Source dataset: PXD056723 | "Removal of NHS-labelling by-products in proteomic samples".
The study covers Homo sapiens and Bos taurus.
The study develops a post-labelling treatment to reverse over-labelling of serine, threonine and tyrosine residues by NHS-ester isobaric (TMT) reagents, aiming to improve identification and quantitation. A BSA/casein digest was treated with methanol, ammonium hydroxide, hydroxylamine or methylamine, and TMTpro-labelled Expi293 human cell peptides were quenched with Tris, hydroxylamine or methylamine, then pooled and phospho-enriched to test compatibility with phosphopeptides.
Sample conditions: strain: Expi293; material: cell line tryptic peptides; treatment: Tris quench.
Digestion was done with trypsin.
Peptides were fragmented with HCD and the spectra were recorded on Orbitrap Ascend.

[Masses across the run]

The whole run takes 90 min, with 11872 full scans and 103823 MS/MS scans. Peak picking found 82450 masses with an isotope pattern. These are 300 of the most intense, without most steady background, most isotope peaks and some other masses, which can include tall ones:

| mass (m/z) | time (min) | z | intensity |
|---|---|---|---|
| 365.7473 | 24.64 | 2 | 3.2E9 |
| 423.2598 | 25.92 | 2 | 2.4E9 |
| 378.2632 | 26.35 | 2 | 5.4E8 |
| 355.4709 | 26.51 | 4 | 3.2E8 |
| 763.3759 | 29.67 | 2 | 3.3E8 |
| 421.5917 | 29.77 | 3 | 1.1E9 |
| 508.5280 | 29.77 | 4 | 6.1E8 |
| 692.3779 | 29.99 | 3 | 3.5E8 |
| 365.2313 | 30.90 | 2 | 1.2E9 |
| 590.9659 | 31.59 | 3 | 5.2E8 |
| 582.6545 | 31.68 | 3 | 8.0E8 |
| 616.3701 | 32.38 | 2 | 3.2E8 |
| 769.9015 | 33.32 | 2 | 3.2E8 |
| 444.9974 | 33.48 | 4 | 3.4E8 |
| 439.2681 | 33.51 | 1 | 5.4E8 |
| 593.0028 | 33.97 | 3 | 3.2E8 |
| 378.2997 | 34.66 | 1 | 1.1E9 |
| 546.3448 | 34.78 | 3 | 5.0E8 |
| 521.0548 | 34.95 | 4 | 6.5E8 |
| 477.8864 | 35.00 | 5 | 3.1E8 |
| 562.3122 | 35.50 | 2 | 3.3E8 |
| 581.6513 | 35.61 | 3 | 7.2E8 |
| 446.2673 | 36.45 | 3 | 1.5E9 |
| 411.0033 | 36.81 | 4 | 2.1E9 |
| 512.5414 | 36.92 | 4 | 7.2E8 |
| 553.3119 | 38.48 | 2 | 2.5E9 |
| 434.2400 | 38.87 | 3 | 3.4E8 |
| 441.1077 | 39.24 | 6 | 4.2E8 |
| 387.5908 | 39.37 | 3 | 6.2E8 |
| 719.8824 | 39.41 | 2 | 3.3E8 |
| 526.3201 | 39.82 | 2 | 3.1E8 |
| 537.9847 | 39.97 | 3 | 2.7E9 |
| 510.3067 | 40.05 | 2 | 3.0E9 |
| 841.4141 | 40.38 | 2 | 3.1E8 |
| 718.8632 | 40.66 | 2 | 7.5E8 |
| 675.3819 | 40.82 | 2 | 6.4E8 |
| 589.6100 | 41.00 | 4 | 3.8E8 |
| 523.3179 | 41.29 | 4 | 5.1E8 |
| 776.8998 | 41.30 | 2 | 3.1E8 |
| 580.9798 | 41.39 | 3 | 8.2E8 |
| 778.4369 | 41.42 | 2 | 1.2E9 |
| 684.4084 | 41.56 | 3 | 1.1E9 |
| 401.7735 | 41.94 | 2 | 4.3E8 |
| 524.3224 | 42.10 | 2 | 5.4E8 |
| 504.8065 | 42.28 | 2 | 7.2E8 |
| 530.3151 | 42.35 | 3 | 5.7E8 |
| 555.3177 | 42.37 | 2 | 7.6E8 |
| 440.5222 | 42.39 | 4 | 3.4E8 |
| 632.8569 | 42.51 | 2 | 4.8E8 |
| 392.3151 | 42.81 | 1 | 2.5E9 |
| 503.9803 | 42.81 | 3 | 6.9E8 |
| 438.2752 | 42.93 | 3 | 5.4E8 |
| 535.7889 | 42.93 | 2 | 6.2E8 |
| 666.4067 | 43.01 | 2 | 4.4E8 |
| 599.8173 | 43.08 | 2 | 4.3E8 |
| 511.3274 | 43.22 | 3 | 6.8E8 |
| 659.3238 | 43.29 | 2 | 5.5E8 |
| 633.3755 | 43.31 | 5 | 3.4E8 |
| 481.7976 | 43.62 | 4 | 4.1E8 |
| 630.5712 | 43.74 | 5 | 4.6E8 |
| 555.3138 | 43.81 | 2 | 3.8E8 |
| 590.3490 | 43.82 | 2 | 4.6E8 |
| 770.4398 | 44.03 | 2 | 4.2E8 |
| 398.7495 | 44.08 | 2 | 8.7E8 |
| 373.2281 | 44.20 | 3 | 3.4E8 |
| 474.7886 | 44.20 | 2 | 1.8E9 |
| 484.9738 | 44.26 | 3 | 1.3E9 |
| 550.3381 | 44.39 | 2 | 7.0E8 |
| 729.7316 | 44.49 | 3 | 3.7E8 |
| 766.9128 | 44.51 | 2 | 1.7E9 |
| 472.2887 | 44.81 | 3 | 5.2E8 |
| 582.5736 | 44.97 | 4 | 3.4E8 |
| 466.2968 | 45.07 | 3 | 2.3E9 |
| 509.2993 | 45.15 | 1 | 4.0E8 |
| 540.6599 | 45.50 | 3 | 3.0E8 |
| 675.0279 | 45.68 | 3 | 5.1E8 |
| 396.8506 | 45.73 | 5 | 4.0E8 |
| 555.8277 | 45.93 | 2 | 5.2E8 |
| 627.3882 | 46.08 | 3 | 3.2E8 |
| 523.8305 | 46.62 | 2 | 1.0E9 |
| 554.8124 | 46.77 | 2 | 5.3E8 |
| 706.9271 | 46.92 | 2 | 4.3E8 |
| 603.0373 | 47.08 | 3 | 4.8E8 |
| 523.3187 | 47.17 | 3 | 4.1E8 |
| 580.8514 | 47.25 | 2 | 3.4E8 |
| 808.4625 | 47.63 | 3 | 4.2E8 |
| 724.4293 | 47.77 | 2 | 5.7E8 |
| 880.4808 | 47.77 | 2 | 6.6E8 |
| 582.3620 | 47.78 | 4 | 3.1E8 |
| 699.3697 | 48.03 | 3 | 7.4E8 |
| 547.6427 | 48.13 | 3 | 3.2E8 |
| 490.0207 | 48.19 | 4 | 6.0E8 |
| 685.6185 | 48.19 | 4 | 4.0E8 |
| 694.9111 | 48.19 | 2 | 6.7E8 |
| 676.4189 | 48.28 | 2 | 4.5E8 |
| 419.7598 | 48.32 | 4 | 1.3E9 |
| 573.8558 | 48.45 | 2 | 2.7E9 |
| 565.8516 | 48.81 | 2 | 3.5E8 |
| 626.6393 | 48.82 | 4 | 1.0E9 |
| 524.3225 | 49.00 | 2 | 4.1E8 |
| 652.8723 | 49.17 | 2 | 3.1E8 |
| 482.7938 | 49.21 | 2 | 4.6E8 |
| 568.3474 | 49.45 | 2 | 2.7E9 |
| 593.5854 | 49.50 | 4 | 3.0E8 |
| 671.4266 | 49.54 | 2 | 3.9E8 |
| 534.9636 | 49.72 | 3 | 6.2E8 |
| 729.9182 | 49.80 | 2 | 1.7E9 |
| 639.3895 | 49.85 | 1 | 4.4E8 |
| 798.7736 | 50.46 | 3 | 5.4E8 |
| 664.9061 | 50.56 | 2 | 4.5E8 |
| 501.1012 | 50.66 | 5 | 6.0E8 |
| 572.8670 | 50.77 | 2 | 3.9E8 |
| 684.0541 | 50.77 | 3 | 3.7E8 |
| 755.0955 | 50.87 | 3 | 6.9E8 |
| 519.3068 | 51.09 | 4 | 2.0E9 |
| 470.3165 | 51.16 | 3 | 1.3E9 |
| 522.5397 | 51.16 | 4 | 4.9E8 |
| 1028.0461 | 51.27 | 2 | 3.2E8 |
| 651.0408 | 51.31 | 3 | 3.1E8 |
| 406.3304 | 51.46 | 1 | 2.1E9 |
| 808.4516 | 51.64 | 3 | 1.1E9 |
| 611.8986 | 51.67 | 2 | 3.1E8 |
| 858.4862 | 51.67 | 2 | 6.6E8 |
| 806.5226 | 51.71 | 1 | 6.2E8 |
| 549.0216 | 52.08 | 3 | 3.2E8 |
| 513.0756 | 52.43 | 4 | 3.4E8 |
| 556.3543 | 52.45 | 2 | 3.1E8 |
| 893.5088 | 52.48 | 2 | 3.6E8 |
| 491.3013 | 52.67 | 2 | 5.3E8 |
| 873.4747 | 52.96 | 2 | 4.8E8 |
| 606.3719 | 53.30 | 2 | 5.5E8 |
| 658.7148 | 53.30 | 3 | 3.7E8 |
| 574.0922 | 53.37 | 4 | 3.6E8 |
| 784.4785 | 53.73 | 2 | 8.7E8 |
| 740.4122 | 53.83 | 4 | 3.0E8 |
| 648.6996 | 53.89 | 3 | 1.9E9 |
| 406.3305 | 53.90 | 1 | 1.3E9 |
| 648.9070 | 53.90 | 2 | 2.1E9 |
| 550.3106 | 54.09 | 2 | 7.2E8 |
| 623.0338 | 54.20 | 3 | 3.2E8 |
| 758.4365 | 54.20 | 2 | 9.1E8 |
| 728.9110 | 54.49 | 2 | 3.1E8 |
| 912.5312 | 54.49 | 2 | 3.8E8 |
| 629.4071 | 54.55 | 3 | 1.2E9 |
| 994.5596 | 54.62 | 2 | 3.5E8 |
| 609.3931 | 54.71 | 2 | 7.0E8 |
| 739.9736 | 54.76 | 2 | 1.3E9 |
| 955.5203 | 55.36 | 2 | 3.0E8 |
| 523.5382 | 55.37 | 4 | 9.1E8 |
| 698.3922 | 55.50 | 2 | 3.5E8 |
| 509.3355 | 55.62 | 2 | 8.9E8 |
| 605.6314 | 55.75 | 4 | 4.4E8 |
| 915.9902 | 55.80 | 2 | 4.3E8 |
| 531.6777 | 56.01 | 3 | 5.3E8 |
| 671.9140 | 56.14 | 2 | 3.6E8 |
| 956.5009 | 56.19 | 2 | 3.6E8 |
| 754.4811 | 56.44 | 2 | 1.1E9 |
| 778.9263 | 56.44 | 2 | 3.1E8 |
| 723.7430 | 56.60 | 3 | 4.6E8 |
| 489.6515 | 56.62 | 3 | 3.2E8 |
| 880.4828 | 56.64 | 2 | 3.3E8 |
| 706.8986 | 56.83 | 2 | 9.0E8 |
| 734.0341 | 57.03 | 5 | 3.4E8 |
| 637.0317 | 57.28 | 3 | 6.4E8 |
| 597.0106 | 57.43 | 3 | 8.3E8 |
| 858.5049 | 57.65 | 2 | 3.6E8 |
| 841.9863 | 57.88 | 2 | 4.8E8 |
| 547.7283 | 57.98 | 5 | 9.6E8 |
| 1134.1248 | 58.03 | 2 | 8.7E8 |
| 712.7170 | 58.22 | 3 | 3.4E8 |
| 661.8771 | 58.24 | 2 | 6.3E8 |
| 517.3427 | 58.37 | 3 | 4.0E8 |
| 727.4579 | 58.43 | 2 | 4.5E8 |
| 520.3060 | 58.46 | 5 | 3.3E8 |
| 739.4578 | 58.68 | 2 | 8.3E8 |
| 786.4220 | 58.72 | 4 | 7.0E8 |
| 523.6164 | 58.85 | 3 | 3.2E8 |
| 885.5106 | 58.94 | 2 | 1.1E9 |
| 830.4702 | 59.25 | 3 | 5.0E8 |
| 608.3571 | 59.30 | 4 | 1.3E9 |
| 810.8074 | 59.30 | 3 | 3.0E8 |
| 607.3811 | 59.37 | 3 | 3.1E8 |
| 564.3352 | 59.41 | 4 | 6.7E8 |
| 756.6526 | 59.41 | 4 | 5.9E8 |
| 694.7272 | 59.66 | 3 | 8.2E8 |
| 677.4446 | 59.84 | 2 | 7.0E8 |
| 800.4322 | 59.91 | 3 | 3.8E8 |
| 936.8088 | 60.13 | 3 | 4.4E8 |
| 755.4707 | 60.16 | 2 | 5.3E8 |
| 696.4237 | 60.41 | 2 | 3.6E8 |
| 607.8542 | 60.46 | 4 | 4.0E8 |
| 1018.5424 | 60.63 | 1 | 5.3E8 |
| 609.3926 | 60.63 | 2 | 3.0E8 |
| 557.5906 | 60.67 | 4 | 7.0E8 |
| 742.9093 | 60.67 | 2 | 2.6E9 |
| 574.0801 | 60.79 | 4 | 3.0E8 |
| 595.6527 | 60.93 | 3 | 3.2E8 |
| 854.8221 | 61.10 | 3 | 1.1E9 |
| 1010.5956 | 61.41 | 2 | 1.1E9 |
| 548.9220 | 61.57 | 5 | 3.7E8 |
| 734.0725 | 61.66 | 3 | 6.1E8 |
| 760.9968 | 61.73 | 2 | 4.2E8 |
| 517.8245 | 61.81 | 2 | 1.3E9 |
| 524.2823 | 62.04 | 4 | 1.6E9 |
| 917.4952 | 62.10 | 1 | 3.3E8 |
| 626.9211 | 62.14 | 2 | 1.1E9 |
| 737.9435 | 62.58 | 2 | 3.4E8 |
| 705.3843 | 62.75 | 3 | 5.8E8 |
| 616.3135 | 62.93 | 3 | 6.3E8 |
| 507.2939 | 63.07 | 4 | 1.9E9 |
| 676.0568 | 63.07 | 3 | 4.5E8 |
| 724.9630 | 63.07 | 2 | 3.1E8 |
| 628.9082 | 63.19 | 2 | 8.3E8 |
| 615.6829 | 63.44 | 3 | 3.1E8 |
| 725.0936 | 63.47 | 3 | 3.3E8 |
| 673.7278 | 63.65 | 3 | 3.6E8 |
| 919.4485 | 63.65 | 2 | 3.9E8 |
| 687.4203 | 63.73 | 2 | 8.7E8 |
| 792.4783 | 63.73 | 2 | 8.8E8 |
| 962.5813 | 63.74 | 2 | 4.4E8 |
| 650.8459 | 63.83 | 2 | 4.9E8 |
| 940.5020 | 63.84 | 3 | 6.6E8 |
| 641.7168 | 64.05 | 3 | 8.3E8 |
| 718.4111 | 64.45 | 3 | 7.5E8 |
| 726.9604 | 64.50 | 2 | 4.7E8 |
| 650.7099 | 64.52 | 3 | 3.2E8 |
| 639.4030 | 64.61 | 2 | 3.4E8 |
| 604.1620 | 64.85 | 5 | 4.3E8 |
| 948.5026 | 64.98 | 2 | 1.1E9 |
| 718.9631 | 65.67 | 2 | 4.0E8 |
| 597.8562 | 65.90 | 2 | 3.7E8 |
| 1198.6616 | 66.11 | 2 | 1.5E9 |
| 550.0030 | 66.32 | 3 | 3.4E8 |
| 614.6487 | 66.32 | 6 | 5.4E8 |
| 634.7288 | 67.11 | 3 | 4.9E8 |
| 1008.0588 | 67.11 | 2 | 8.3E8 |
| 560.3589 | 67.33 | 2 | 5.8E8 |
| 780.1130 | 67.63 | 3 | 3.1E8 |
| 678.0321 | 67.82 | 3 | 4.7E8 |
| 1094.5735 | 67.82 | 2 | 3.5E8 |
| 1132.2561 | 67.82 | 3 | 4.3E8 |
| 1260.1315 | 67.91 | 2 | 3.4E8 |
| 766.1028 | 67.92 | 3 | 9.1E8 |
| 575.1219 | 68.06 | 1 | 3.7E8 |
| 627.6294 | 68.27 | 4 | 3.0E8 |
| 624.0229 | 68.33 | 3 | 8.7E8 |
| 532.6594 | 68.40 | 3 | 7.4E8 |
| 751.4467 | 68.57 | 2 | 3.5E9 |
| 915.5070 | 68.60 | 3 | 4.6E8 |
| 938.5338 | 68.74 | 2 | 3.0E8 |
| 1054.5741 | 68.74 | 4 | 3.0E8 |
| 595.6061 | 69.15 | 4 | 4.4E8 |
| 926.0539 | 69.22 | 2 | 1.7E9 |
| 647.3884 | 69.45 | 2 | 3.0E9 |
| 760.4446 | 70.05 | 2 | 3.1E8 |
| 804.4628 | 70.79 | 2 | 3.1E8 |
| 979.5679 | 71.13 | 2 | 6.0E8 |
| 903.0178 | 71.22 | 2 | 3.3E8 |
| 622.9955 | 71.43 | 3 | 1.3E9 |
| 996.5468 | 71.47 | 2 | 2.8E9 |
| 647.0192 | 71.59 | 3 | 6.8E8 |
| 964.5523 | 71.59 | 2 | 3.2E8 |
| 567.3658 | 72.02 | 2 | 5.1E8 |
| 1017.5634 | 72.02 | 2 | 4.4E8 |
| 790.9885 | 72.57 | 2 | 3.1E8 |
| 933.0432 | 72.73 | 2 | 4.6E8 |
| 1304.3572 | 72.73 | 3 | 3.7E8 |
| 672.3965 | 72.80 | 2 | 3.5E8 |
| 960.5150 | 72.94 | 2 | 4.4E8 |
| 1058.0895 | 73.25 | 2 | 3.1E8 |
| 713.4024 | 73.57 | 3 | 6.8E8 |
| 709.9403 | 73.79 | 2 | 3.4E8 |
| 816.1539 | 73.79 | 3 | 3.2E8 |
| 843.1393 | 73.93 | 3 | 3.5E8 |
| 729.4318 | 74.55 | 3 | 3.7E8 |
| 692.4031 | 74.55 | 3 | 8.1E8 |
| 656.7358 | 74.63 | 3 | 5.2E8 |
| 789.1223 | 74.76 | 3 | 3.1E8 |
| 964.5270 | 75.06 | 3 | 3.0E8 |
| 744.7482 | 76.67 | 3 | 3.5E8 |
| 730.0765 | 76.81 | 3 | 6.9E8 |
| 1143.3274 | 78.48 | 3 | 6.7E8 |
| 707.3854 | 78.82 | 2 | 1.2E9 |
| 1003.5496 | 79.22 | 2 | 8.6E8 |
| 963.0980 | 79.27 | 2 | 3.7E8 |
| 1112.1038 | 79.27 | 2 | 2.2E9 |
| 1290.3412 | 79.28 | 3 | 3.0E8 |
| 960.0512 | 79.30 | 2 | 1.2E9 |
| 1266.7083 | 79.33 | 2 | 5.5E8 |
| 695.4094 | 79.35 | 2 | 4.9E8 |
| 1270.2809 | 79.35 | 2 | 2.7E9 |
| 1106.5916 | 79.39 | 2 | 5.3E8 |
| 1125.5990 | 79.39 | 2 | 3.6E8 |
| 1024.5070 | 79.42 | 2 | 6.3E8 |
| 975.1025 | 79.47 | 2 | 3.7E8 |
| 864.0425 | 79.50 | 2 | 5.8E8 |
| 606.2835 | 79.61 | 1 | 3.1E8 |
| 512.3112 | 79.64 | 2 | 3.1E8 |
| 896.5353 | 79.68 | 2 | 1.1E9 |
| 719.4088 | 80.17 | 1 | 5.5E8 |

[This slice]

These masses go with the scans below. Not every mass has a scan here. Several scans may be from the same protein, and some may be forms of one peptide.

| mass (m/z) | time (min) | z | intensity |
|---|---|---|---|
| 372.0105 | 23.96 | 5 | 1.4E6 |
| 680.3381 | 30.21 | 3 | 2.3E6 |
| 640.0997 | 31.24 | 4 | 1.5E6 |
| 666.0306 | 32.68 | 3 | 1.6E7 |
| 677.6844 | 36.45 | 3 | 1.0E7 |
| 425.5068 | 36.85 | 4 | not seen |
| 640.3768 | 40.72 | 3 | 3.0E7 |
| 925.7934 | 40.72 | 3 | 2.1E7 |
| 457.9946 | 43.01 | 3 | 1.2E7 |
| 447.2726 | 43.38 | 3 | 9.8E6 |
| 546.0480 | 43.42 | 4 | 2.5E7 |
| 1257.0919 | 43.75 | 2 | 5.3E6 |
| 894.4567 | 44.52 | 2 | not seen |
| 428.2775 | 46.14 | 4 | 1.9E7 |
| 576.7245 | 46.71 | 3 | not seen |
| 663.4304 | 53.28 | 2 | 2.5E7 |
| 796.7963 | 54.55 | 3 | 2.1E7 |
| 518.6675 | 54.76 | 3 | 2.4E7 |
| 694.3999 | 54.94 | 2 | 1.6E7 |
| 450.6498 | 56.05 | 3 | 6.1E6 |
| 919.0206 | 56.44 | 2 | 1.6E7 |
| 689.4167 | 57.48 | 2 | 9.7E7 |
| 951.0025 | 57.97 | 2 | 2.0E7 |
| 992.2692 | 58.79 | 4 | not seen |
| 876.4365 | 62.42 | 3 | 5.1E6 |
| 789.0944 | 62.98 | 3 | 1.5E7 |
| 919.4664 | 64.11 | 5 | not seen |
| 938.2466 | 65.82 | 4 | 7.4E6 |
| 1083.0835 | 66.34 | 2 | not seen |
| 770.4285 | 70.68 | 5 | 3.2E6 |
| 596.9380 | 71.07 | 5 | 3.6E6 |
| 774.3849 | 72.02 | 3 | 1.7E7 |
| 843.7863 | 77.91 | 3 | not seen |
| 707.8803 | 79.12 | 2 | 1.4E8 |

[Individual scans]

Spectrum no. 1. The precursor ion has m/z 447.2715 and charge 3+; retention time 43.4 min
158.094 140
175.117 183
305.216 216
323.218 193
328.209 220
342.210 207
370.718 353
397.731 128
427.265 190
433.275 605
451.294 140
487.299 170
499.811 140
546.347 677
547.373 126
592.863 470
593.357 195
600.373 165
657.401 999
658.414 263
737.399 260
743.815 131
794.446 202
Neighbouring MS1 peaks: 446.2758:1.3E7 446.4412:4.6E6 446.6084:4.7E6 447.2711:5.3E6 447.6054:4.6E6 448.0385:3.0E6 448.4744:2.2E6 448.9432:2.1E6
Candidate: [+304.2071]-QLHGLLQAR, near certain
From: Multiple inositol polyphosphate phosphatase 1 (MINPP1, Q9UNW1)
Fragment annotation:
  158.094 y1-NH3
  175.117 y1
  342.210 b3^2+
  370.718 b4^2+
  397.731 y7^2+
  427.265 b5^2+
  433.275 b1
  487.299 y4
  546.347 b2
  600.373 y5
  657.401 y6
  794.446 y7

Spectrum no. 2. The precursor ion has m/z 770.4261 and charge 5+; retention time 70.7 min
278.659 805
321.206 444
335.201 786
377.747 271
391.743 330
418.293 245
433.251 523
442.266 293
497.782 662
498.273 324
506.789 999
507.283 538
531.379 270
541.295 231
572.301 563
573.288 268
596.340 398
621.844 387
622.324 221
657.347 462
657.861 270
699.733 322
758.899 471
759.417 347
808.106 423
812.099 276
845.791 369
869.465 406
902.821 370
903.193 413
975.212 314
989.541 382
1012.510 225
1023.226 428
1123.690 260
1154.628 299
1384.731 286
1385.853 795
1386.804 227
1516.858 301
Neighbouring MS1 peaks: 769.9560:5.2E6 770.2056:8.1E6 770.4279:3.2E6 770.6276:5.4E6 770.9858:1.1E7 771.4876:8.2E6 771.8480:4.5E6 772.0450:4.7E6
Candidate: [+304.2071]-HNLITEMVALNPDFK[+304.2071]PPADYK[+304.2071]PPATR, very likely
From: Splicing factor 1 (SF1, Q15637)
Fragment annotation:
  278.659 b2^2+
  335.201 b3^2+
  391.743 b4^2+
  442.266 b1
  497.782 b6-H2O^2+
  498.273 b6-NH3^2+
  506.789 b6^2+
  541.295 y5
  572.301 b7^2+
  621.844 b8^2+
  657.347 b9^2+
  808.106 y16^3+
  845.791 y17^3+
  1154.628 y15^2+
  1516.858 y11

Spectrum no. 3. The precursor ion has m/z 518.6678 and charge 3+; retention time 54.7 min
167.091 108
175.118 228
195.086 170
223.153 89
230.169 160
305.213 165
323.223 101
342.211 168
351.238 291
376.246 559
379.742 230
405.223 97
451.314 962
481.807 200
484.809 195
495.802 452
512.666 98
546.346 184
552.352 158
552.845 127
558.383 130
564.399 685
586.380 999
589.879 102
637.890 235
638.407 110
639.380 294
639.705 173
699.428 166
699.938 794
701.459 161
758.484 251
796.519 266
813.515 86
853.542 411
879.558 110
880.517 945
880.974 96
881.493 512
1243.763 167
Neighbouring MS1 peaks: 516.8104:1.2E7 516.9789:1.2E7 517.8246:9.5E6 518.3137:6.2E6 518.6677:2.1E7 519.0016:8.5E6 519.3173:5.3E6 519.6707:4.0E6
Candidate: [+304.2071]-APLPLGHIK[+304.2071], near certain
From: Leukotriene A-4 hydrolase (LTA4H, P09960)
Fragment annotation:
  167.091 int GH-CO
  195.086 int GH
  305.213 tag ion
  351.238 y3^2+
  376.246 b1
  379.742 y4^2+
  405.223 int PLGH
  451.314 y1
  484.809 y6^2+
  495.802 b7^2+
  512.666 precursor-H2O^3+
  552.352 b8^2+
  558.383 a3
  564.399 y2
  586.380 b3
  589.879 y8^2+
  701.459 y3
  758.484 y4
  796.519 b5
  853.542 b6

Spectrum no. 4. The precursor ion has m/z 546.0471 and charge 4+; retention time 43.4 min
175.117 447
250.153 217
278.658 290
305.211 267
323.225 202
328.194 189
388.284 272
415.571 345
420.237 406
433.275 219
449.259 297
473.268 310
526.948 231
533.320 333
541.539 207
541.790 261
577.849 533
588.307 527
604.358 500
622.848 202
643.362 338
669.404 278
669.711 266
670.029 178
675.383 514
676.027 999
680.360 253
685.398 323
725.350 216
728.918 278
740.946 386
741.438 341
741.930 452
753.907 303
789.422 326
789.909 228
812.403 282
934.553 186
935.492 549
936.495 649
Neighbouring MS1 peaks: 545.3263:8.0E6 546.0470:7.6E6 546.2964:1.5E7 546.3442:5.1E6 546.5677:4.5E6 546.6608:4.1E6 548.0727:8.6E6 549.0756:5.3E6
Candidate: [+304.2071]-DLAAFDK[+304.2071]SHDQAVR, near certain
From: Leukotriene A-4 hydrolase (LTA4H, P09960)
Fragment annotation:
  175.117 y1
  305.211 tag ion
  328.194 y3-NH3
  415.571 y8^3+
  420.237 b1
  533.320 b2
  541.539 precursor-H2O^4+
  541.790 precursor-NH3^4+
  588.307 y5
  604.358 b3
  622.848 y8^2+
  669.711 b13^3+
  675.383 b4
  680.360 y9^2+
  685.398 b7^2+
  728.918 b8^2+
  753.907 y10^2+
  789.422 y11^2+
  812.403 y7

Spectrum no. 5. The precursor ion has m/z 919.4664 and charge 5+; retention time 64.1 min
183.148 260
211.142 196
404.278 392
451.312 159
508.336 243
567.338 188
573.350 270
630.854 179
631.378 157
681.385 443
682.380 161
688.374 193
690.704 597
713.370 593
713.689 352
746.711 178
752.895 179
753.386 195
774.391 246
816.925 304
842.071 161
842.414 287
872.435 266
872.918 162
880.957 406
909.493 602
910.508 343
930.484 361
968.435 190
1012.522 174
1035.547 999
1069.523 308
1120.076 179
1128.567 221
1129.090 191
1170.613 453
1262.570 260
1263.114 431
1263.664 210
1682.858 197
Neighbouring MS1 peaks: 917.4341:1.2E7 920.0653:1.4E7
Candidate: [+304.2071]-VYNLDFNPPHVHGIDDVTGEPLVQQEDDK[+304.2071]PEAVAAR, very likely
From: Adenylate kinase 4, mitochondrial (AK4, P27144)
Fragment annotation:
  183.148 int PL-CO
  211.142 int PL
  404.278 b1
  567.338 b2
  573.350 y8^2+
  630.854 y9^2+
  681.385 b3
  688.374 y10^2+
  690.704 y16^3+
  752.895 y11^2+
  816.925 y12^2+
  842.071 b20^3+
  872.435 y13-NH3^2+
  880.957 y13^2+
  909.493 b5
  930.484 y14^2+
  1035.547 y16^2+
  1069.523 b16^2+
  1120.076 y18-NH3^2+
  1128.567 y18^2+
  1170.613 b7

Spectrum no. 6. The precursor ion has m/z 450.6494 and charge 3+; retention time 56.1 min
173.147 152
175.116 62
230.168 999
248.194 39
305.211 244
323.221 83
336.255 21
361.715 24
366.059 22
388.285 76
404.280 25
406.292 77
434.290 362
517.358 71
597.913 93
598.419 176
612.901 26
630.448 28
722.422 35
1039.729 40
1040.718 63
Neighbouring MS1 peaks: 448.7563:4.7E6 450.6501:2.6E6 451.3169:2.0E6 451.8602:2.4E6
Candidate: none found

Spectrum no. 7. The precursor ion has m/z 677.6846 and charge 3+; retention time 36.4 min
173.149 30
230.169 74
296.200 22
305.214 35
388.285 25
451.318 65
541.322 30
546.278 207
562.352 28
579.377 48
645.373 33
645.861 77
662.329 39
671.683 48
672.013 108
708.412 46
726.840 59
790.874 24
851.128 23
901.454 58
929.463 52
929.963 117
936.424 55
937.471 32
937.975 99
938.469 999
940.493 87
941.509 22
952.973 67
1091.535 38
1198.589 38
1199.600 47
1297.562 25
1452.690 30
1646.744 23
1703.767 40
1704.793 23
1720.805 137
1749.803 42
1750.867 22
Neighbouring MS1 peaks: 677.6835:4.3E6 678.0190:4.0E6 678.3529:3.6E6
Candidate: [+304.2071]-SRWNQDTMEQK[+304.2071], very likely
From: Splicing factor 1 (SF1, Q15637)
Fragment annotation:
  305.214 tag ion
  451.318 y1
  546.278 b6^2+
  562.352 y2-NH3
  579.377 y2
  662.329 b8^2+
  671.683 precursor-H2O^3+
  672.013 precursor-NH3^3+
  708.412 y3
  726.840 b9^2+
  790.874 b10^2+
  940.493 y5
  1091.535 b6
  1452.690 b9

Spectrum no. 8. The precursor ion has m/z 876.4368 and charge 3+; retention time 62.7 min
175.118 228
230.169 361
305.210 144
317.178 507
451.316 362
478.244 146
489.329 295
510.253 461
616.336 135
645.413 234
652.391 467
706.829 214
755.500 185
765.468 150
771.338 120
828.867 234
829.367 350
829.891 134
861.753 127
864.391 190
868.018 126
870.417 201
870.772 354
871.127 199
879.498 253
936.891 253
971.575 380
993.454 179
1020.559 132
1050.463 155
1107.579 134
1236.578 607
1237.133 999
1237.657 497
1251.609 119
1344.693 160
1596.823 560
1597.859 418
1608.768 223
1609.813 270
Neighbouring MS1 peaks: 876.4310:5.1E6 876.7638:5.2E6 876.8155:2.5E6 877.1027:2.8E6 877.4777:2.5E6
Candidate: [+304.2071]-GRDPSSDTYEEDSELLLQIR, very likely
From: SUMO-activating enzyme subunit 1 (SAE1, Q9UBE0)
Fragment annotation:
  175.118 y1
  305.210 tag ion
  317.178 b3^2+
  510.253 b7^2+
  616.336 b3-NH3
  706.829 b10^2+
  755.500 y6
  771.338 b11^2+
  828.867 b12^2+
  829.367 b12^2+ iso1
  870.417 precursor-H2O^3+
  870.772 precursor-NH3^3+
  936.891 b14^2+
  971.575 y8
  993.454 b15^2+
  1344.693 y11
  1608.768 y13

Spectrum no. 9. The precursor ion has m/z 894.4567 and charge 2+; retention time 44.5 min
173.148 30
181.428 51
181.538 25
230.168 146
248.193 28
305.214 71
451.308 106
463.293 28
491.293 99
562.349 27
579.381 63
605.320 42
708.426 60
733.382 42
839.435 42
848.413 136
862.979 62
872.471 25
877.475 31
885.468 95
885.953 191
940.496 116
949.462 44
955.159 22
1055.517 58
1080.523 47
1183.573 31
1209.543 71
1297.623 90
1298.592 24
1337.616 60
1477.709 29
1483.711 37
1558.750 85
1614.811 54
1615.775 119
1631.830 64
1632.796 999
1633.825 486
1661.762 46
Compared with scan 7, this peptide measures about 243.13 Da lighter. Shared peaks include scan 7's y1, y2, y3 and y5. Moved by the same mass: scan 7's b6 to 848.413 (b4 here), b9 to 1209.543 (b7 here).
Candidate: [+304.2071]-WNQDTMEQK[+304.2071], near certain
From: Splicing factor 1 (SF1, Q15637)
Fragment annotation:
  305.214 tag ion
  451.308 y1
  463.293 a1
  491.293 b1
  562.349 y2-NH3
  579.381 y2
  605.320 b2
  708.426 y3
  733.382 b3
  848.413 b4
  885.468 precursor-H2O^2+
  885.953 precursor-NH3^2+
  940.496 y5
  949.462 b5
  1055.517 y6
  1080.523 b6
  1183.573 y7
  1209.543 b7
  1297.623 y8
  1337.616 b8

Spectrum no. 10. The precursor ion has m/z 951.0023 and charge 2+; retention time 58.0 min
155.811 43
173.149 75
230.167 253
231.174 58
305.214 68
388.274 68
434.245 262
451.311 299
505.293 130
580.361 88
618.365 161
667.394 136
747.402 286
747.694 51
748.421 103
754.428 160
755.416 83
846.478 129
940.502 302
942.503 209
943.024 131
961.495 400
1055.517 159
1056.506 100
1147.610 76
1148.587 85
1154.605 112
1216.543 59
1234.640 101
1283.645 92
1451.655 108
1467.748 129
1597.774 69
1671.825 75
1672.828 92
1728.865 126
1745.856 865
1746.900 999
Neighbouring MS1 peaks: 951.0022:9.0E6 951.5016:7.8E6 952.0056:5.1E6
Candidate: [+304.2071]-EALEVDWSSEK[+304.2071], near certain
From: SUMO-activating enzyme subunit 1 (SAE1, Q9UBE0)
Fragment annotation:
  305.214 tag ion
  505.293 b2
  580.361 y2
  667.394 y3
  754.428 y4
  846.478 b5
  940.502 y5
  942.503 precursor-NH3^2+
  1055.517 y6
  1147.610 b7
  1154.605 y7
  1234.640 b8
  1283.645 y8
  1467.748 y10

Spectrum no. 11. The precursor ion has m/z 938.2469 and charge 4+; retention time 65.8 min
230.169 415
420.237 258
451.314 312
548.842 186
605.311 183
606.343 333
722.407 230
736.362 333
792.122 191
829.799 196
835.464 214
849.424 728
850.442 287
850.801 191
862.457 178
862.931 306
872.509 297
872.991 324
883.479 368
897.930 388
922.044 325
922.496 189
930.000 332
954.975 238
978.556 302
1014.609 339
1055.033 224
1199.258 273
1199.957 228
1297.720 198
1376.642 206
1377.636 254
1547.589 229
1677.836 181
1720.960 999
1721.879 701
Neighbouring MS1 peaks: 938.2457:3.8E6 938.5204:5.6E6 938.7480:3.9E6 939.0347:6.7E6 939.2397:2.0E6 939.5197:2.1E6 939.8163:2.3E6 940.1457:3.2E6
Candidate: [+304.2071]-DGQMLPGEDEPLHALVTANTMENVK[+304.2071]K[+304.2071], very likely
From: Splicing factor 1 (SF1, Q15637)
Fragment annotation:
  420.237 b1
  451.314 y1
  605.311 b3
  736.362 b4
  792.122 y16^3+
  849.424 b5
  872.509 y10^2+
  897.930 b14^2+
  922.044 y11^2+
  978.556 y12^2+
  1376.642 b10
  1377.636 b10 iso1

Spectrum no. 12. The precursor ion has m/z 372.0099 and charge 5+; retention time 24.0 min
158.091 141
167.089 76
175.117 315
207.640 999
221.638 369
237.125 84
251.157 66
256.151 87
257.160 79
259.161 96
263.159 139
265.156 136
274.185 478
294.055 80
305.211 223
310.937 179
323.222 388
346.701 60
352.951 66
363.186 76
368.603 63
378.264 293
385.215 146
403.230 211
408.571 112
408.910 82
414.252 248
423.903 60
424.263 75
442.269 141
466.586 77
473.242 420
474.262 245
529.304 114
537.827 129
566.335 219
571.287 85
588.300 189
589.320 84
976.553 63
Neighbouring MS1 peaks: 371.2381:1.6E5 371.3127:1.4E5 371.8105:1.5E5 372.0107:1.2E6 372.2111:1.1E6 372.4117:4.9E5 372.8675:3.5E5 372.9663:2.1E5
Candidate: [+304.2071]-HSEAFGFILLYVR, long shot
From: Voltage-gated potassium channel regulatory subunit KCNG3 (KCNG3, Q8TAE7), if the peptide is right
Fragment annotation:
  158.091 y1-NH3
  175.117 y1
  221.638 b1^2+
  256.151 b2-H2O^2+
  257.160 y2-NH3
  265.156 b2^2+
  274.185 y2
  305.211 tag ion
  368.603 precursor-NH3^5+
  442.269 b1
  529.304 b2
  588.300 b8-H2O^2+

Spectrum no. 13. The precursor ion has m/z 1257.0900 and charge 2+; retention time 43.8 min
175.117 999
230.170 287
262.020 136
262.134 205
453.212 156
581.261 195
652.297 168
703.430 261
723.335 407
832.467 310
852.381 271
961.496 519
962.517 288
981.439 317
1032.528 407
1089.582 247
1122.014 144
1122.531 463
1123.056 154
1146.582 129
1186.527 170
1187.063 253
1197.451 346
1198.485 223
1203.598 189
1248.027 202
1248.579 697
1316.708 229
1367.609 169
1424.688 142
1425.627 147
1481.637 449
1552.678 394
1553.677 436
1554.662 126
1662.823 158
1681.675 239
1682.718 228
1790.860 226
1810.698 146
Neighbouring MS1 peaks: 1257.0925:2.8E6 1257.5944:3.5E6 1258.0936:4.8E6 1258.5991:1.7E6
Candidate: [+42.0106]-VEK[+304.2071]EEAGGGISEEEAAQYDR, near certain
From: SUMO-activating enzyme subunit 1 (SAE1, Q9UBE0)
Fragment annotation:
  175.117 y1
  453.212 y3
  581.261 y4
  652.297 y5
  703.430 b3
  723.335 y6
  832.467 b4
  852.381 y7
  961.496 b5
  981.439 y8
  1032.528 b6
  1089.582 b7
  1122.014 y18^2+
  1146.582 b8
  1203.598 b9
  1248.579 precursor-NH3^2+
  1316.708 b10
  1367.609 y12
  1481.637 y14
  1552.678 y15
  1553.677 y15 iso1
  1790.860 b14

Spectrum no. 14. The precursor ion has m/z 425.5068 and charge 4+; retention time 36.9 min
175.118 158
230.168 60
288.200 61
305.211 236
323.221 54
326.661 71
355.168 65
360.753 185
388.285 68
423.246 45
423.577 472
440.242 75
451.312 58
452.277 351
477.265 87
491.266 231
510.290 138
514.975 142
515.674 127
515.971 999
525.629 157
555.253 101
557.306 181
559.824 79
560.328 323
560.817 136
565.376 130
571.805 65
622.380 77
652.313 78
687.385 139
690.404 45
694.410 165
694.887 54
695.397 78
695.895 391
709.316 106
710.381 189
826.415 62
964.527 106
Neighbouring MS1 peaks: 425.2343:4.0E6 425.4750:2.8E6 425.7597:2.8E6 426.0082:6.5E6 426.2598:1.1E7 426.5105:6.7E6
Candidate: unassigned

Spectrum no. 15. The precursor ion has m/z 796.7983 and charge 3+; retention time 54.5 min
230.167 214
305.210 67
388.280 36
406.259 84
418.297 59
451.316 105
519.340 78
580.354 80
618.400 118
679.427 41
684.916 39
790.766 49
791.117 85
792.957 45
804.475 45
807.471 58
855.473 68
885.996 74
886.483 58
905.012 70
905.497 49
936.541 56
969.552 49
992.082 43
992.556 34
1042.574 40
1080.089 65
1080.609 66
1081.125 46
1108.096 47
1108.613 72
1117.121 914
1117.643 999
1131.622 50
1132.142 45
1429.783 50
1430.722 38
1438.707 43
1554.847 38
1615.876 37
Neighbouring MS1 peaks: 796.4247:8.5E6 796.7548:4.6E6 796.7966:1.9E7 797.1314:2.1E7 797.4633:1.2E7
Candidate: [+304.2071]-TLVWSEK[+304.2071]EQVEK[+304.2071], near certain
From: Leukotriene A-4 hydrolase (LTA4H, P09960)
Fragment annotation:
  406.259 b1
  451.316 y1
  519.340 b2
  580.354 y2
  618.400 b3
  679.427 y3
  684.916 y6^2+
  791.117 precursor-NH3^3+
  792.957 y8^2+
  804.475 b4
  807.471 y4
  855.473 b9^2+
  885.996 y9^2+
  905.012 b10^2+
  936.541 y5
  969.552 b11^2+
  992.082 y11^2+

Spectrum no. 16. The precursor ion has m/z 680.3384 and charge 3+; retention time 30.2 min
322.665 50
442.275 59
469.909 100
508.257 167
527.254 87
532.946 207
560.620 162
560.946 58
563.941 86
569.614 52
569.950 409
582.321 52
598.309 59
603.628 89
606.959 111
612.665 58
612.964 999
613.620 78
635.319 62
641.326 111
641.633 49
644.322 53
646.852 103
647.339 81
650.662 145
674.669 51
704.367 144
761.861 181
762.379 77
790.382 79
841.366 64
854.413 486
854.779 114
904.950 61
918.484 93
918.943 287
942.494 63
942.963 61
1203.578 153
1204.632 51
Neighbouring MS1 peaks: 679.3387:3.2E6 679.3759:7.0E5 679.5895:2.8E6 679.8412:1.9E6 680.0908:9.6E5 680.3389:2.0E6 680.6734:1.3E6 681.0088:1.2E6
Candidate: [+304.2071]-HSDSK[+304.2071]EDDGQEIA, near certain
From: CD276 antigen (CD276, Q5ZPR3)
Fragment annotation:
  322.665 b3^2+
  442.275 b1
  582.321 b5^2+
  644.322 b3
  646.852 b6^2+
  674.669 precursor-NH3^3+
  704.367 b7^2+
  790.382 b9^2+
  854.413 b10^2+
  918.943 b11^2+

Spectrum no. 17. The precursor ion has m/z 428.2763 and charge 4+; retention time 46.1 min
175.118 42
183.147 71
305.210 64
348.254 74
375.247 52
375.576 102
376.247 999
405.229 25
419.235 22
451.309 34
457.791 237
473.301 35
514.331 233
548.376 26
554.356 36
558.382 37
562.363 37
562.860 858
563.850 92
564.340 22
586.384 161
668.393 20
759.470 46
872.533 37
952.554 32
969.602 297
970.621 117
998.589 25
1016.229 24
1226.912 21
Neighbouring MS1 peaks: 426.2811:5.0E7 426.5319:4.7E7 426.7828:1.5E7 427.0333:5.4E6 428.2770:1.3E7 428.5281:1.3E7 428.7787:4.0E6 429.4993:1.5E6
Compared with scan 3, this peptide measures about 156.09 Da heavier. Shared peaks include scan 3's b1 and b3. Shifted by that mass, divided by the ion's charge: that scan's y4^2+ to 457.791 (y5^2+ here), y6^2+ to 562.860 (y7^2+ here).
Candidate: [+304.2071]-APLPLGHIK[+304.2071]R, near certain
From: Leukotriene A-4 hydrolase (LTA4H, P09960)
Fragment annotation:
  175.118 y1
  305.210 tag ion
  348.254 a1
  375.576 y7^3+
  376.247 b1
  457.791 y5^2+
  473.301 b2
  514.331 y6^2+
  562.860 y7^2+
  586.384 b3

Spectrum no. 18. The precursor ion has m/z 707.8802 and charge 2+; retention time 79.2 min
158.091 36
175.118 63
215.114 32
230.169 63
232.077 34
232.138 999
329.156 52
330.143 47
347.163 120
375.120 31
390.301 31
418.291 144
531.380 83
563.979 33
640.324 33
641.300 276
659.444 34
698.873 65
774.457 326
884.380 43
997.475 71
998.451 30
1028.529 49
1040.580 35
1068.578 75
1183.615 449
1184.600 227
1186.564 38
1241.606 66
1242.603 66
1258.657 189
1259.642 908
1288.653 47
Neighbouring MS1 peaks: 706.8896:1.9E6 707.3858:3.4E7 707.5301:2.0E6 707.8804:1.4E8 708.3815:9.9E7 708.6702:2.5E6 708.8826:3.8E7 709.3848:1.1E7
Candidate: [+304.2071]-LLQDFFDGR, near certain
From: Heat shock 70 kDa protein 6 (HSPA6, F1MWU9, Bos taurus)
Fragment annotation:
  158.091 y1-NH3
  175.118 y1
  215.114 y2-NH3
  232.138 y2
  329.156 y3-H2O
  330.143 y3-NH3
  347.163 y3
  390.301 a1
  418.291 b1
  531.380 b2
  641.300 y5
  659.444 b3
  698.873 precursor-H2O^2+
  774.457 b4
  884.380 y7
  997.475 y8
  1068.578 b6
  1183.615 b7

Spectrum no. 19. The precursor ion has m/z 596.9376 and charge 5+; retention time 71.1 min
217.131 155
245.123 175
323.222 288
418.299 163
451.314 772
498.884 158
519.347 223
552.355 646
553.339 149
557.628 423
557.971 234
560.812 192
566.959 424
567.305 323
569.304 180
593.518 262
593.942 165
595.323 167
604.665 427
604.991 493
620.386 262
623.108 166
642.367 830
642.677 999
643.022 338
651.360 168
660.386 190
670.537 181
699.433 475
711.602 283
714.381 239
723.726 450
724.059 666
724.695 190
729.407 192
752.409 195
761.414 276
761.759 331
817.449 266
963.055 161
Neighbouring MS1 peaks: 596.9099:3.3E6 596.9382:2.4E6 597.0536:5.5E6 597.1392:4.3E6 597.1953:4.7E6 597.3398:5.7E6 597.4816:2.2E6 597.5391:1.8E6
Candidate: unassigned

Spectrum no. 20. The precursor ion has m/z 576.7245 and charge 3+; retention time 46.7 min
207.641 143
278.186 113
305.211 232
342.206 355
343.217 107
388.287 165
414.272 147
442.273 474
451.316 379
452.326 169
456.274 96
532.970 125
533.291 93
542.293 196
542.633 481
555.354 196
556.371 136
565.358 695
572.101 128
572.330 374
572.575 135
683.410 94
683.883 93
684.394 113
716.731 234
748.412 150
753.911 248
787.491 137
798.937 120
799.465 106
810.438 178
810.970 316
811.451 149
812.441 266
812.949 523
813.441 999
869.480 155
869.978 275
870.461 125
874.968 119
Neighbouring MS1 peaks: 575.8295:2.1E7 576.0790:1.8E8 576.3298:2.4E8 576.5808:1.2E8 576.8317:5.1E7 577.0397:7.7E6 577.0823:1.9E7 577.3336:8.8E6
Candidate: not identified

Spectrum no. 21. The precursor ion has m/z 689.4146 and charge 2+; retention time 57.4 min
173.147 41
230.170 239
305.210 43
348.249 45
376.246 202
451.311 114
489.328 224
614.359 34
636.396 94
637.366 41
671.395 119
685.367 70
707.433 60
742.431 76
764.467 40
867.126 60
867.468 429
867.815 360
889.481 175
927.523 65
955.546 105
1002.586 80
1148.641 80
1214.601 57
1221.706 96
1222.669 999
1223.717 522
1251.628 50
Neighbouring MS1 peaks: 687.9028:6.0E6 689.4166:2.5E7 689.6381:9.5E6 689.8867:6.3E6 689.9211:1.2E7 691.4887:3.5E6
Candidate: [+304.2071]-AIFAGYK[+304.2071], near certain
From: Large ribosomal subunit protein eL33 (RPL35A, P18077)
Fragment annotation:
  305.210 tag ion
  348.249 a1
  376.246 b1
  451.311 y1
  489.328 b2
  636.396 b3
  671.395 y3
  707.433 b4
  742.431 y4
  927.523 b6
  1002.586 y6

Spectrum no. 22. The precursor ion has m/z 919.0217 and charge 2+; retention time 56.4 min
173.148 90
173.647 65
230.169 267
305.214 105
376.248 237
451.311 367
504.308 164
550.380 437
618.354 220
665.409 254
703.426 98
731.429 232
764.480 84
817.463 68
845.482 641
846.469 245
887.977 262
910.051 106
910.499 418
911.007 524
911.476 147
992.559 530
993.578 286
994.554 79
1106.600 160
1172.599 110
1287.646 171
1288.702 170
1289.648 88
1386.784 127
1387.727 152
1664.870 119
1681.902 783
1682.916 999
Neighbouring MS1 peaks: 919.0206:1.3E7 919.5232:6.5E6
Candidate: [+304.2071]-AQNLNPMVDVK[+304.2071], near certain
From: SUMO-activating enzyme subunit 1 (SAE1, Q9UBE0)
Fragment annotation:
  305.214 tag ion
  376.248 b1
  451.311 y1
  504.308 b2
  550.380 y2
  618.354 b3
  665.409 y3
  731.429 b4
  764.480 y4
  845.482 b5
  910.499 precursor-NH3^2+
  911.007 precursor-NH3^2+ iso1
  992.559 y6
  1106.600 y7
  1287.646 b9

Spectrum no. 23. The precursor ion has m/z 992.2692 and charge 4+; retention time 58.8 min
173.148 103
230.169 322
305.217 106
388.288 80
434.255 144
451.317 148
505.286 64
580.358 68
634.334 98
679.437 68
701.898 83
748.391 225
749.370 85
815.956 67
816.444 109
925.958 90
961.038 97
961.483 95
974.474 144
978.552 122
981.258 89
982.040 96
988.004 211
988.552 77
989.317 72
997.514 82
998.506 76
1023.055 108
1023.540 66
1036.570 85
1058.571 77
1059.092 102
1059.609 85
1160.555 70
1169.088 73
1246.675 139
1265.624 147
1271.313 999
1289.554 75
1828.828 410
Candidate: [+304.2071]-EAENPEGEEK[+304.2071]EAATLEVERPLPMEVEK[+304.2071], near certain
From: Hepatoma-derived growth factor (HDGF, P51858)
Fragment annotation:
  434.255 b1
  451.317 y1
  505.286 b2
  580.358 y2
  634.334 b3
  679.437 y3
  701.898 y9^2+
  748.391 b4
  815.956 y11^2+
  925.958 b11^2+
  961.483 b12^2+
  974.474 b6
  978.552 y14-H2O^2+
  988.004 precursor-NH3^4+
  1023.055 y15^2+
  1036.570 y6
  1058.571 y16^2+
  1160.555 b8
  1246.675 y8
  1289.554 b9

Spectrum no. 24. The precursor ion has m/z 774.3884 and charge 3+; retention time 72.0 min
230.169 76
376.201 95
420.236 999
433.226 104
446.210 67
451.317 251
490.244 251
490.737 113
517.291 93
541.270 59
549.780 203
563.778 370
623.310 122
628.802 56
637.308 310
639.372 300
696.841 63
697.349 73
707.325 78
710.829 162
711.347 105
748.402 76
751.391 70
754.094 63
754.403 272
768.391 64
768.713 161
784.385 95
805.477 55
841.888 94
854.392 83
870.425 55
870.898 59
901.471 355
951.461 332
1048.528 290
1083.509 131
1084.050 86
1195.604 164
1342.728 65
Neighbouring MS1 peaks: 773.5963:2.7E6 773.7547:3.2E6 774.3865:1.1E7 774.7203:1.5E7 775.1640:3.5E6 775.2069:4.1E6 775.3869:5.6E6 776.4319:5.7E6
Candidate: [+304.2071]-DPPHNNFFFFDGMK[+304.2071], near certain
From: SUMO-activating enzyme subunit 1 (SAE1, Q9UBE0)
Fragment annotation:
  376.201 b4^2+
  420.236 b1
  433.226 b5^2+
  446.210 int PPHN
  451.317 y1
  490.244 b6^2+
  517.291 b2
  563.778 b7^2+
  628.802 b8-NH3^2+
  637.308 b8^2+
  639.372 y3
  751.391 b4
  754.403 y4
  768.391 precursor-H2O^3+
  768.713 precursor-NH3^3+
  784.385 b10^2+
  841.888 b11^2+
  854.392 y11^2+
  870.425 b12^2+
  901.471 y5
  951.461 y13^2+
  1048.528 y6
  1195.604 y7

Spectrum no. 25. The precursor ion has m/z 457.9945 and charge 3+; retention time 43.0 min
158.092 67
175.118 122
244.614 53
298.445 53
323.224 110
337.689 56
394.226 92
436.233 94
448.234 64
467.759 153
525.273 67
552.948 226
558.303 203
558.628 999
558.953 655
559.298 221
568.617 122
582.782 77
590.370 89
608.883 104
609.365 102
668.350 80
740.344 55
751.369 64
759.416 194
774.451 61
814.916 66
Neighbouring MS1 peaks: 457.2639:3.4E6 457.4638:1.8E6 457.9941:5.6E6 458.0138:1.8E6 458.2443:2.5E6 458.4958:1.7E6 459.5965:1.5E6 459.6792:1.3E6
Candidate: no peptide assigned

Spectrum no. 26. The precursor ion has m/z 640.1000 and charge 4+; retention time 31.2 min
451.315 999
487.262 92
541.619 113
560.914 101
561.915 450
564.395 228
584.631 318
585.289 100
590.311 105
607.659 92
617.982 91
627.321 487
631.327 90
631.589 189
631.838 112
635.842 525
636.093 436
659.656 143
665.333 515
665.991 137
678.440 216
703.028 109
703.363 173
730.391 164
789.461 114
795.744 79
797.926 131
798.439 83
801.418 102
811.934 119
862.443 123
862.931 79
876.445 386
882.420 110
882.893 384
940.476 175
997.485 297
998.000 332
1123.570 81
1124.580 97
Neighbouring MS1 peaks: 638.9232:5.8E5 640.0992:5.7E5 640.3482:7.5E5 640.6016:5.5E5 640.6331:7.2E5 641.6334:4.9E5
Candidate: [+304.2071]-RTPGRPTSSQSYEQNIK[+304.2071], very likely
From: Eukaryotic translation initiation factor 4E type 2 (EIF4E2, O60573)
Fragment annotation:
  451.315 y1
  487.262 b11^3+
  541.619 b12^3+
  564.395 y2
  584.631 b13^3+
  627.321 b14^3+
  635.842 precursor-NH3^4+
  636.093 precursor-NH3^4+ iso1
  665.333 b15^3+
  678.440 y3
  703.028 b16^3+
  703.363 b16^3+ iso1
  730.391 b11^2+
  789.461 y4-NH3
  811.934 b12^2+
  876.445 b13^2+
  940.476 b14^2+
  997.485 b15^2+

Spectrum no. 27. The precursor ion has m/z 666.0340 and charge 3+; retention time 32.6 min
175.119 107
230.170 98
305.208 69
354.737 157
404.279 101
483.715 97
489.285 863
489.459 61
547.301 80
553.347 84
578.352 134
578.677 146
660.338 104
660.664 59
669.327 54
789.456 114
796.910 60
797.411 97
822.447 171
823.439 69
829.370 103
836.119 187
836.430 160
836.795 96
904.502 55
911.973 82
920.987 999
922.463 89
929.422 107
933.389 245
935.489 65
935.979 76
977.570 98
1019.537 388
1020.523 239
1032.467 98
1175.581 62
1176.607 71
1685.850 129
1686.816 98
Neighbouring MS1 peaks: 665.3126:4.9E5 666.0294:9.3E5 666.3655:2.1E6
Candidate: [+304.2071]-VSQGVEDGPDTK[+304.2071]R, very likely
From: SUMO-activating enzyme subunit 1 (SAE1, Q9UBE0)
Fragment annotation:
  175.119 y1
  354.737 y3^2+
  404.279 b1
  489.285 y6^2+
  796.910 y12^2+
  797.411 y12^2+ iso1
  904.502 b6
  977.570 y6
  1019.537 b7

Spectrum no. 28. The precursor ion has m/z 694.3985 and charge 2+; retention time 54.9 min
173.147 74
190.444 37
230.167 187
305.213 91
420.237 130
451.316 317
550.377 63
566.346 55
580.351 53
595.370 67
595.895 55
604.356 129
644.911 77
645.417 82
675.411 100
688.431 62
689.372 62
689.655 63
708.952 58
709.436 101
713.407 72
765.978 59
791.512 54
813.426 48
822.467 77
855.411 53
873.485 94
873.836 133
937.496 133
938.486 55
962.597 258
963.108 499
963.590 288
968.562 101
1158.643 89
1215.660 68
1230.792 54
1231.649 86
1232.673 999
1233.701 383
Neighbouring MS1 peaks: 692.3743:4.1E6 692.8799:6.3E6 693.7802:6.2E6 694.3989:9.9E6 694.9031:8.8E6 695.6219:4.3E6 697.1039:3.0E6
Candidate: [+304.2071]-DLAAFDK[+304.2071], near certain
From: Leukotriene A-4 hydrolase (LTA4H, P09960)
Fragment annotation:
  305.213 tag ion
  420.237 b1
  451.316 y1
  566.346 y2
  604.356 b3
  713.407 y3
  822.467 b5
  937.496 b6
  968.562 y6

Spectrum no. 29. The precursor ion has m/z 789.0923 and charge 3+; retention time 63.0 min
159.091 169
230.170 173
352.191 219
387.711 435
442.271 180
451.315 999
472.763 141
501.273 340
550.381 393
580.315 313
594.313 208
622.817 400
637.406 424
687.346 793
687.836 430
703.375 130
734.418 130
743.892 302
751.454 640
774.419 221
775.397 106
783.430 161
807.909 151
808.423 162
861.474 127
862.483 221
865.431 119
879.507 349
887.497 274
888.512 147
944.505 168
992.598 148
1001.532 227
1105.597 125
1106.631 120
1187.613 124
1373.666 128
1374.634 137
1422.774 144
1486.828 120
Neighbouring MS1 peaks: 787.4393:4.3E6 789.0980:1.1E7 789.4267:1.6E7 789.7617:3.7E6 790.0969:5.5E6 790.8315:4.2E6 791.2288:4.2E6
Candidate: [+304.2071]-HFNALGGWGELQNSVK[+304.2071], near certain
From: Leukotriene A-4 hydrolase (LTA4H, P09960)
Fragment annotation:
  159.091 imm. W
  352.191 b3^2+
  387.711 b4^2+
  442.271 b1
  451.315 y1
  472.763 b6^2+
  501.273 b7^2+
  550.381 y2
  594.313 b8^2+
  622.817 b9^2+
  637.406 y3
  687.346 b10^2+
  703.375 b3
  734.418 y4-NH3
  743.892 b11^2+
  751.454 y4
  774.419 b4
  783.430 precursor-NH3^3+
  807.909 b12^2+
  862.483 y5-NH3
  879.507 y5
  887.497 b5
  944.505 b6
  992.598 y6
  1001.532 b7
  1187.613 b8
  1373.666 b10

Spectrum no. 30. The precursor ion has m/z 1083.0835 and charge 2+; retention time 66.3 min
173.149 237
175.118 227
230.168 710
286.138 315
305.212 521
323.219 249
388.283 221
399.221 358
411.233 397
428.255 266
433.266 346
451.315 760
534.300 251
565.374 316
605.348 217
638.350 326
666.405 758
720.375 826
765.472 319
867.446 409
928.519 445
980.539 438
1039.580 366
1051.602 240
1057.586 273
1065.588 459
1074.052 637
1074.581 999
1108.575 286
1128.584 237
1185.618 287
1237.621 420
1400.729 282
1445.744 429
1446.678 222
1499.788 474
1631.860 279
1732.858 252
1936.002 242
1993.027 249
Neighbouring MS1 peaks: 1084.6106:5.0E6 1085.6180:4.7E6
Candidate: [+304.2071]-QTADFLQEYVTNK[+304.2071], near certain
From: A-kinase anchor protein 8-like (AKAP8L, Q9ULX6)
Fragment annotation:
  305.212 tag ion
  433.266 b1
  451.315 y1
  565.374 y2
  605.348 b3
  666.405 y3
  720.375 b4
  765.472 y4
  867.446 b5
  928.519 y5
  980.539 b6
  1039.580 y6-H2O
  1057.586 y6
  1074.581 precursor-NH3^2+
  1108.575 b7
  1185.618 y7
  1237.621 b8
  1400.729 b9
  1499.788 b10
  1631.860 y11

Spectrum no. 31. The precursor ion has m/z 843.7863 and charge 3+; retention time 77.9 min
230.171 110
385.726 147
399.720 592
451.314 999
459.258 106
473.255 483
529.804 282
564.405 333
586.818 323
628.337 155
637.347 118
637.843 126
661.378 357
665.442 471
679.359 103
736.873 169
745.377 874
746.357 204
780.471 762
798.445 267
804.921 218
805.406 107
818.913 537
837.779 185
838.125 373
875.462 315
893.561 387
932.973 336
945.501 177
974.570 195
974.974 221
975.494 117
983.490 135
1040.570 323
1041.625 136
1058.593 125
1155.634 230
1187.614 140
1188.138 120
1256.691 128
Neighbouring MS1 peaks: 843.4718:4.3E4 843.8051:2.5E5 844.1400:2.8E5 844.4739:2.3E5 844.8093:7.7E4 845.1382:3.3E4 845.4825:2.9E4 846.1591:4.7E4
Candidate: [+304.2071]-LNEHFLNTTDFLDTIK[+304.2071], near certain
From: Isocitrate dehydrogenase [NADP], mitochondrial (IDH2, P48735)
Fragment annotation:
  399.720 b4^2+
  451.314 y1
  473.255 b5^2+
  529.804 b6^2+
  564.405 y2
  586.818 b7^2+
  628.337 b8-H2O^2+
  637.347 b8^2+
  637.843 b8^2+ iso1
  661.378 b3
  665.442 y3
  679.359 b9-NH3^2+
  736.873 b10-NH3^2+
  745.377 b10^2+
  780.471 y4
  798.445 b4
  818.913 b11^2+
  837.779 precursor-H2O^3+
  838.125 precursor-NH3^3+
  875.462 b12^2+
  893.561 y5
  932.973 b13^2+
  945.501 b5
  974.974 b14-NH3^2+
  983.490 b14^2+
  1040.570 b6-H2O
  1058.593 b6
  1155.634 b7-NH3
  1256.691 y8

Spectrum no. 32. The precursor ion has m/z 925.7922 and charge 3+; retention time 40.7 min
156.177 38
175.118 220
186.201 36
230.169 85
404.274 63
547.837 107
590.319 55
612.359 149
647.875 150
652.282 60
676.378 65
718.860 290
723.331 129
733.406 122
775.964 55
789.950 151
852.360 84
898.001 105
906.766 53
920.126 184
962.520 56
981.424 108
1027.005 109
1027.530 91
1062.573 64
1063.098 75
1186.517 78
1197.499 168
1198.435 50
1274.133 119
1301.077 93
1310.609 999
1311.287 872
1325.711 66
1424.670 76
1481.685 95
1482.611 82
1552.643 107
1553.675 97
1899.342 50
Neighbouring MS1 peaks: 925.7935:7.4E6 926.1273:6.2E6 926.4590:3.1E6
Relative to scan 13, the neutral mass is about 262.19 Da heavier. Shared peaks include that scan's y1, y6 and y8.
Candidate: [+304.2071]-VEK[+304.2071]EEAGGGISEEEAAQYDR, near certain
From: SUMO-activating enzyme subunit 1 (SAE1, Q9UBE0)
Fragment annotation:
  175.118 y1
  547.837 b4^2+
  612.359 b5^2+
  647.875 b6^2+
  723.331 y6
  733.406 b9^2+
  789.950 b10^2+
  920.126 precursor-NH3^3+
  981.424 y8
  1197.499 y10

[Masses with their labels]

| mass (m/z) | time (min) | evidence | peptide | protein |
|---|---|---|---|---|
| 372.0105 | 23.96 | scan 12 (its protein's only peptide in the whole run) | [+304.2071]-HSEAFGFILLYVR (only a guess) | KCNG3, if the peptide is right (rests on one peptide) |
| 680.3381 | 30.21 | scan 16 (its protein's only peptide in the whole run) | [+304.2071]-HSDSK[+304.2071]EDDGQEIA | CD276 (rests on one peptide) |
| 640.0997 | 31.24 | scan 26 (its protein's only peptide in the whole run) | [+304.2071]-RTPGRPTSSQSYEQNIK[+304.2071] | EIF4E2 (rests on one peptide) |
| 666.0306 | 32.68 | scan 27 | [+304.2071]-VSQGVEDGPDTK[+304.2071]R | SAE1 |
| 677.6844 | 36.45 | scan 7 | [+304.2071]-SRWNQDTMEQK[+304.2071] | SF1 |
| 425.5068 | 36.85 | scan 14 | no label | - |
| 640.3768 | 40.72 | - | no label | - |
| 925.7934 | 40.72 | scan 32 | [+304.2071]-VEK[+304.2071]EEAGGGISEEEAAQYDR | SAE1 |
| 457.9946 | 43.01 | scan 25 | no label | - |
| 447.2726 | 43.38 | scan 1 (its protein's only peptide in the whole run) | [+304.2071]-QLHGLLQAR | MINPP1 (rests on one peptide) |
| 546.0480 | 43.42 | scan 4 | [+304.2071]-DLAAFDK[+304.2071]SHDQAVR | LTA4H |
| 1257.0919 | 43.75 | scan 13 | [+42.0106]-VEK[+304.2071]EEAGGGISEEEAAQYDR | SAE1 |
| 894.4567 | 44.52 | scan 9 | [+304.2071]-WNQDTMEQK[+304.2071] | SF1 |
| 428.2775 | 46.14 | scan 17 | [+304.2071]-APLPLGHIK[+304.2071]R | LTA4H |
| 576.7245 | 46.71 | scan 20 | no label | - |
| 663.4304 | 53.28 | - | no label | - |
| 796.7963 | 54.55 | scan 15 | [+304.2071]-TLVWSEK[+304.2071]EQVEK[+304.2071] | LTA4H |
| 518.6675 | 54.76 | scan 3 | [+304.2071]-APLPLGHIK[+304.2071] | LTA4H |
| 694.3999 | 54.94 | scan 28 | [+304.2071]-DLAAFDK[+304.2071] | LTA4H |
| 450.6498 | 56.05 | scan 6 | no label | - |
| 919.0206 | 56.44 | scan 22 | [+304.2071]-AQNLNPMVDVK[+304.2071] | SAE1 |
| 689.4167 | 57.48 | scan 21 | [+304.2071]-AIFAGYK[+304.2071] | RPL35A |
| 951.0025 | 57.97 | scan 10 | [+304.2071]-EALEVDWSSEK[+304.2071] | SAE1 |
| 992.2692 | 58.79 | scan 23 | [+304.2071]-EAENPEGEEK[+304.2071]EAATLEVERPLPMEVEK[+304.2071] | HDGF |
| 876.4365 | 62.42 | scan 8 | [+304.2071]-GRDPSSDTYEEDSELLLQIR | SAE1 |
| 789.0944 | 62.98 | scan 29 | [+304.2071]-HFNALGGWGELQNSVK[+304.2071] | LTA4H |
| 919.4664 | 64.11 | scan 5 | [+304.2071]-VYNLDFNPPHVHGIDDVTGEPLVQQEDDK[+304.2071]PEAVAAR | AK4 |
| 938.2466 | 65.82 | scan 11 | [+304.2071]-DGQMLPGEDEPLHALVTANTMENVK[+304.2071]K[+304.2071] | SF1 |
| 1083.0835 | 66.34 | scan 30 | [+304.2071]-QTADFLQEYVTNK[+304.2071] | AKAP8L |
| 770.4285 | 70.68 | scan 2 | [+304.2071]-HNLITEMVALNPDFK[+304.2071]PPADYK[+304.2071]PPATR | SF1 |
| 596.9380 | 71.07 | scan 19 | no label | - |
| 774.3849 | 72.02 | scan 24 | [+304.2071]-DPPHNNFFFFDGMK[+304.2071] | SAE1 |
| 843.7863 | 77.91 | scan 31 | [+304.2071]-LNEHFLNTTDFLDTIK[+304.2071] | IDH2 |
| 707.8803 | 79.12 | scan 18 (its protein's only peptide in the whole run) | [+304.2071]-LLQDFFDGR | HSPA6 (rests on one peptide) |

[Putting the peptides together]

- Scans 2, 7, 9 and 11: 4 peptides of Splicing factor 1 (SF1, Q15637). These scans cover residues 20-30, 110-135 and 192-217 of its 639 residues.
- Scans 3, 4, 15, 17, 28 and 29: 6 peptides of Leukotriene A-4 hydrolase (LTA4H, P09960). These scans cover residues 219-230, 340-355, 511-520 and 574-587 of its 611 residues.
- Scans 8, 10, 13, 22, 24, 27 and 32: 6 peptides of SUMO-activating enzyme subunit 1 (SAE1, Q9UBE0). These scans cover residues 2-21, 99-109, 184-196, 218-228, 254-273 and 322-335 of its 346 residues.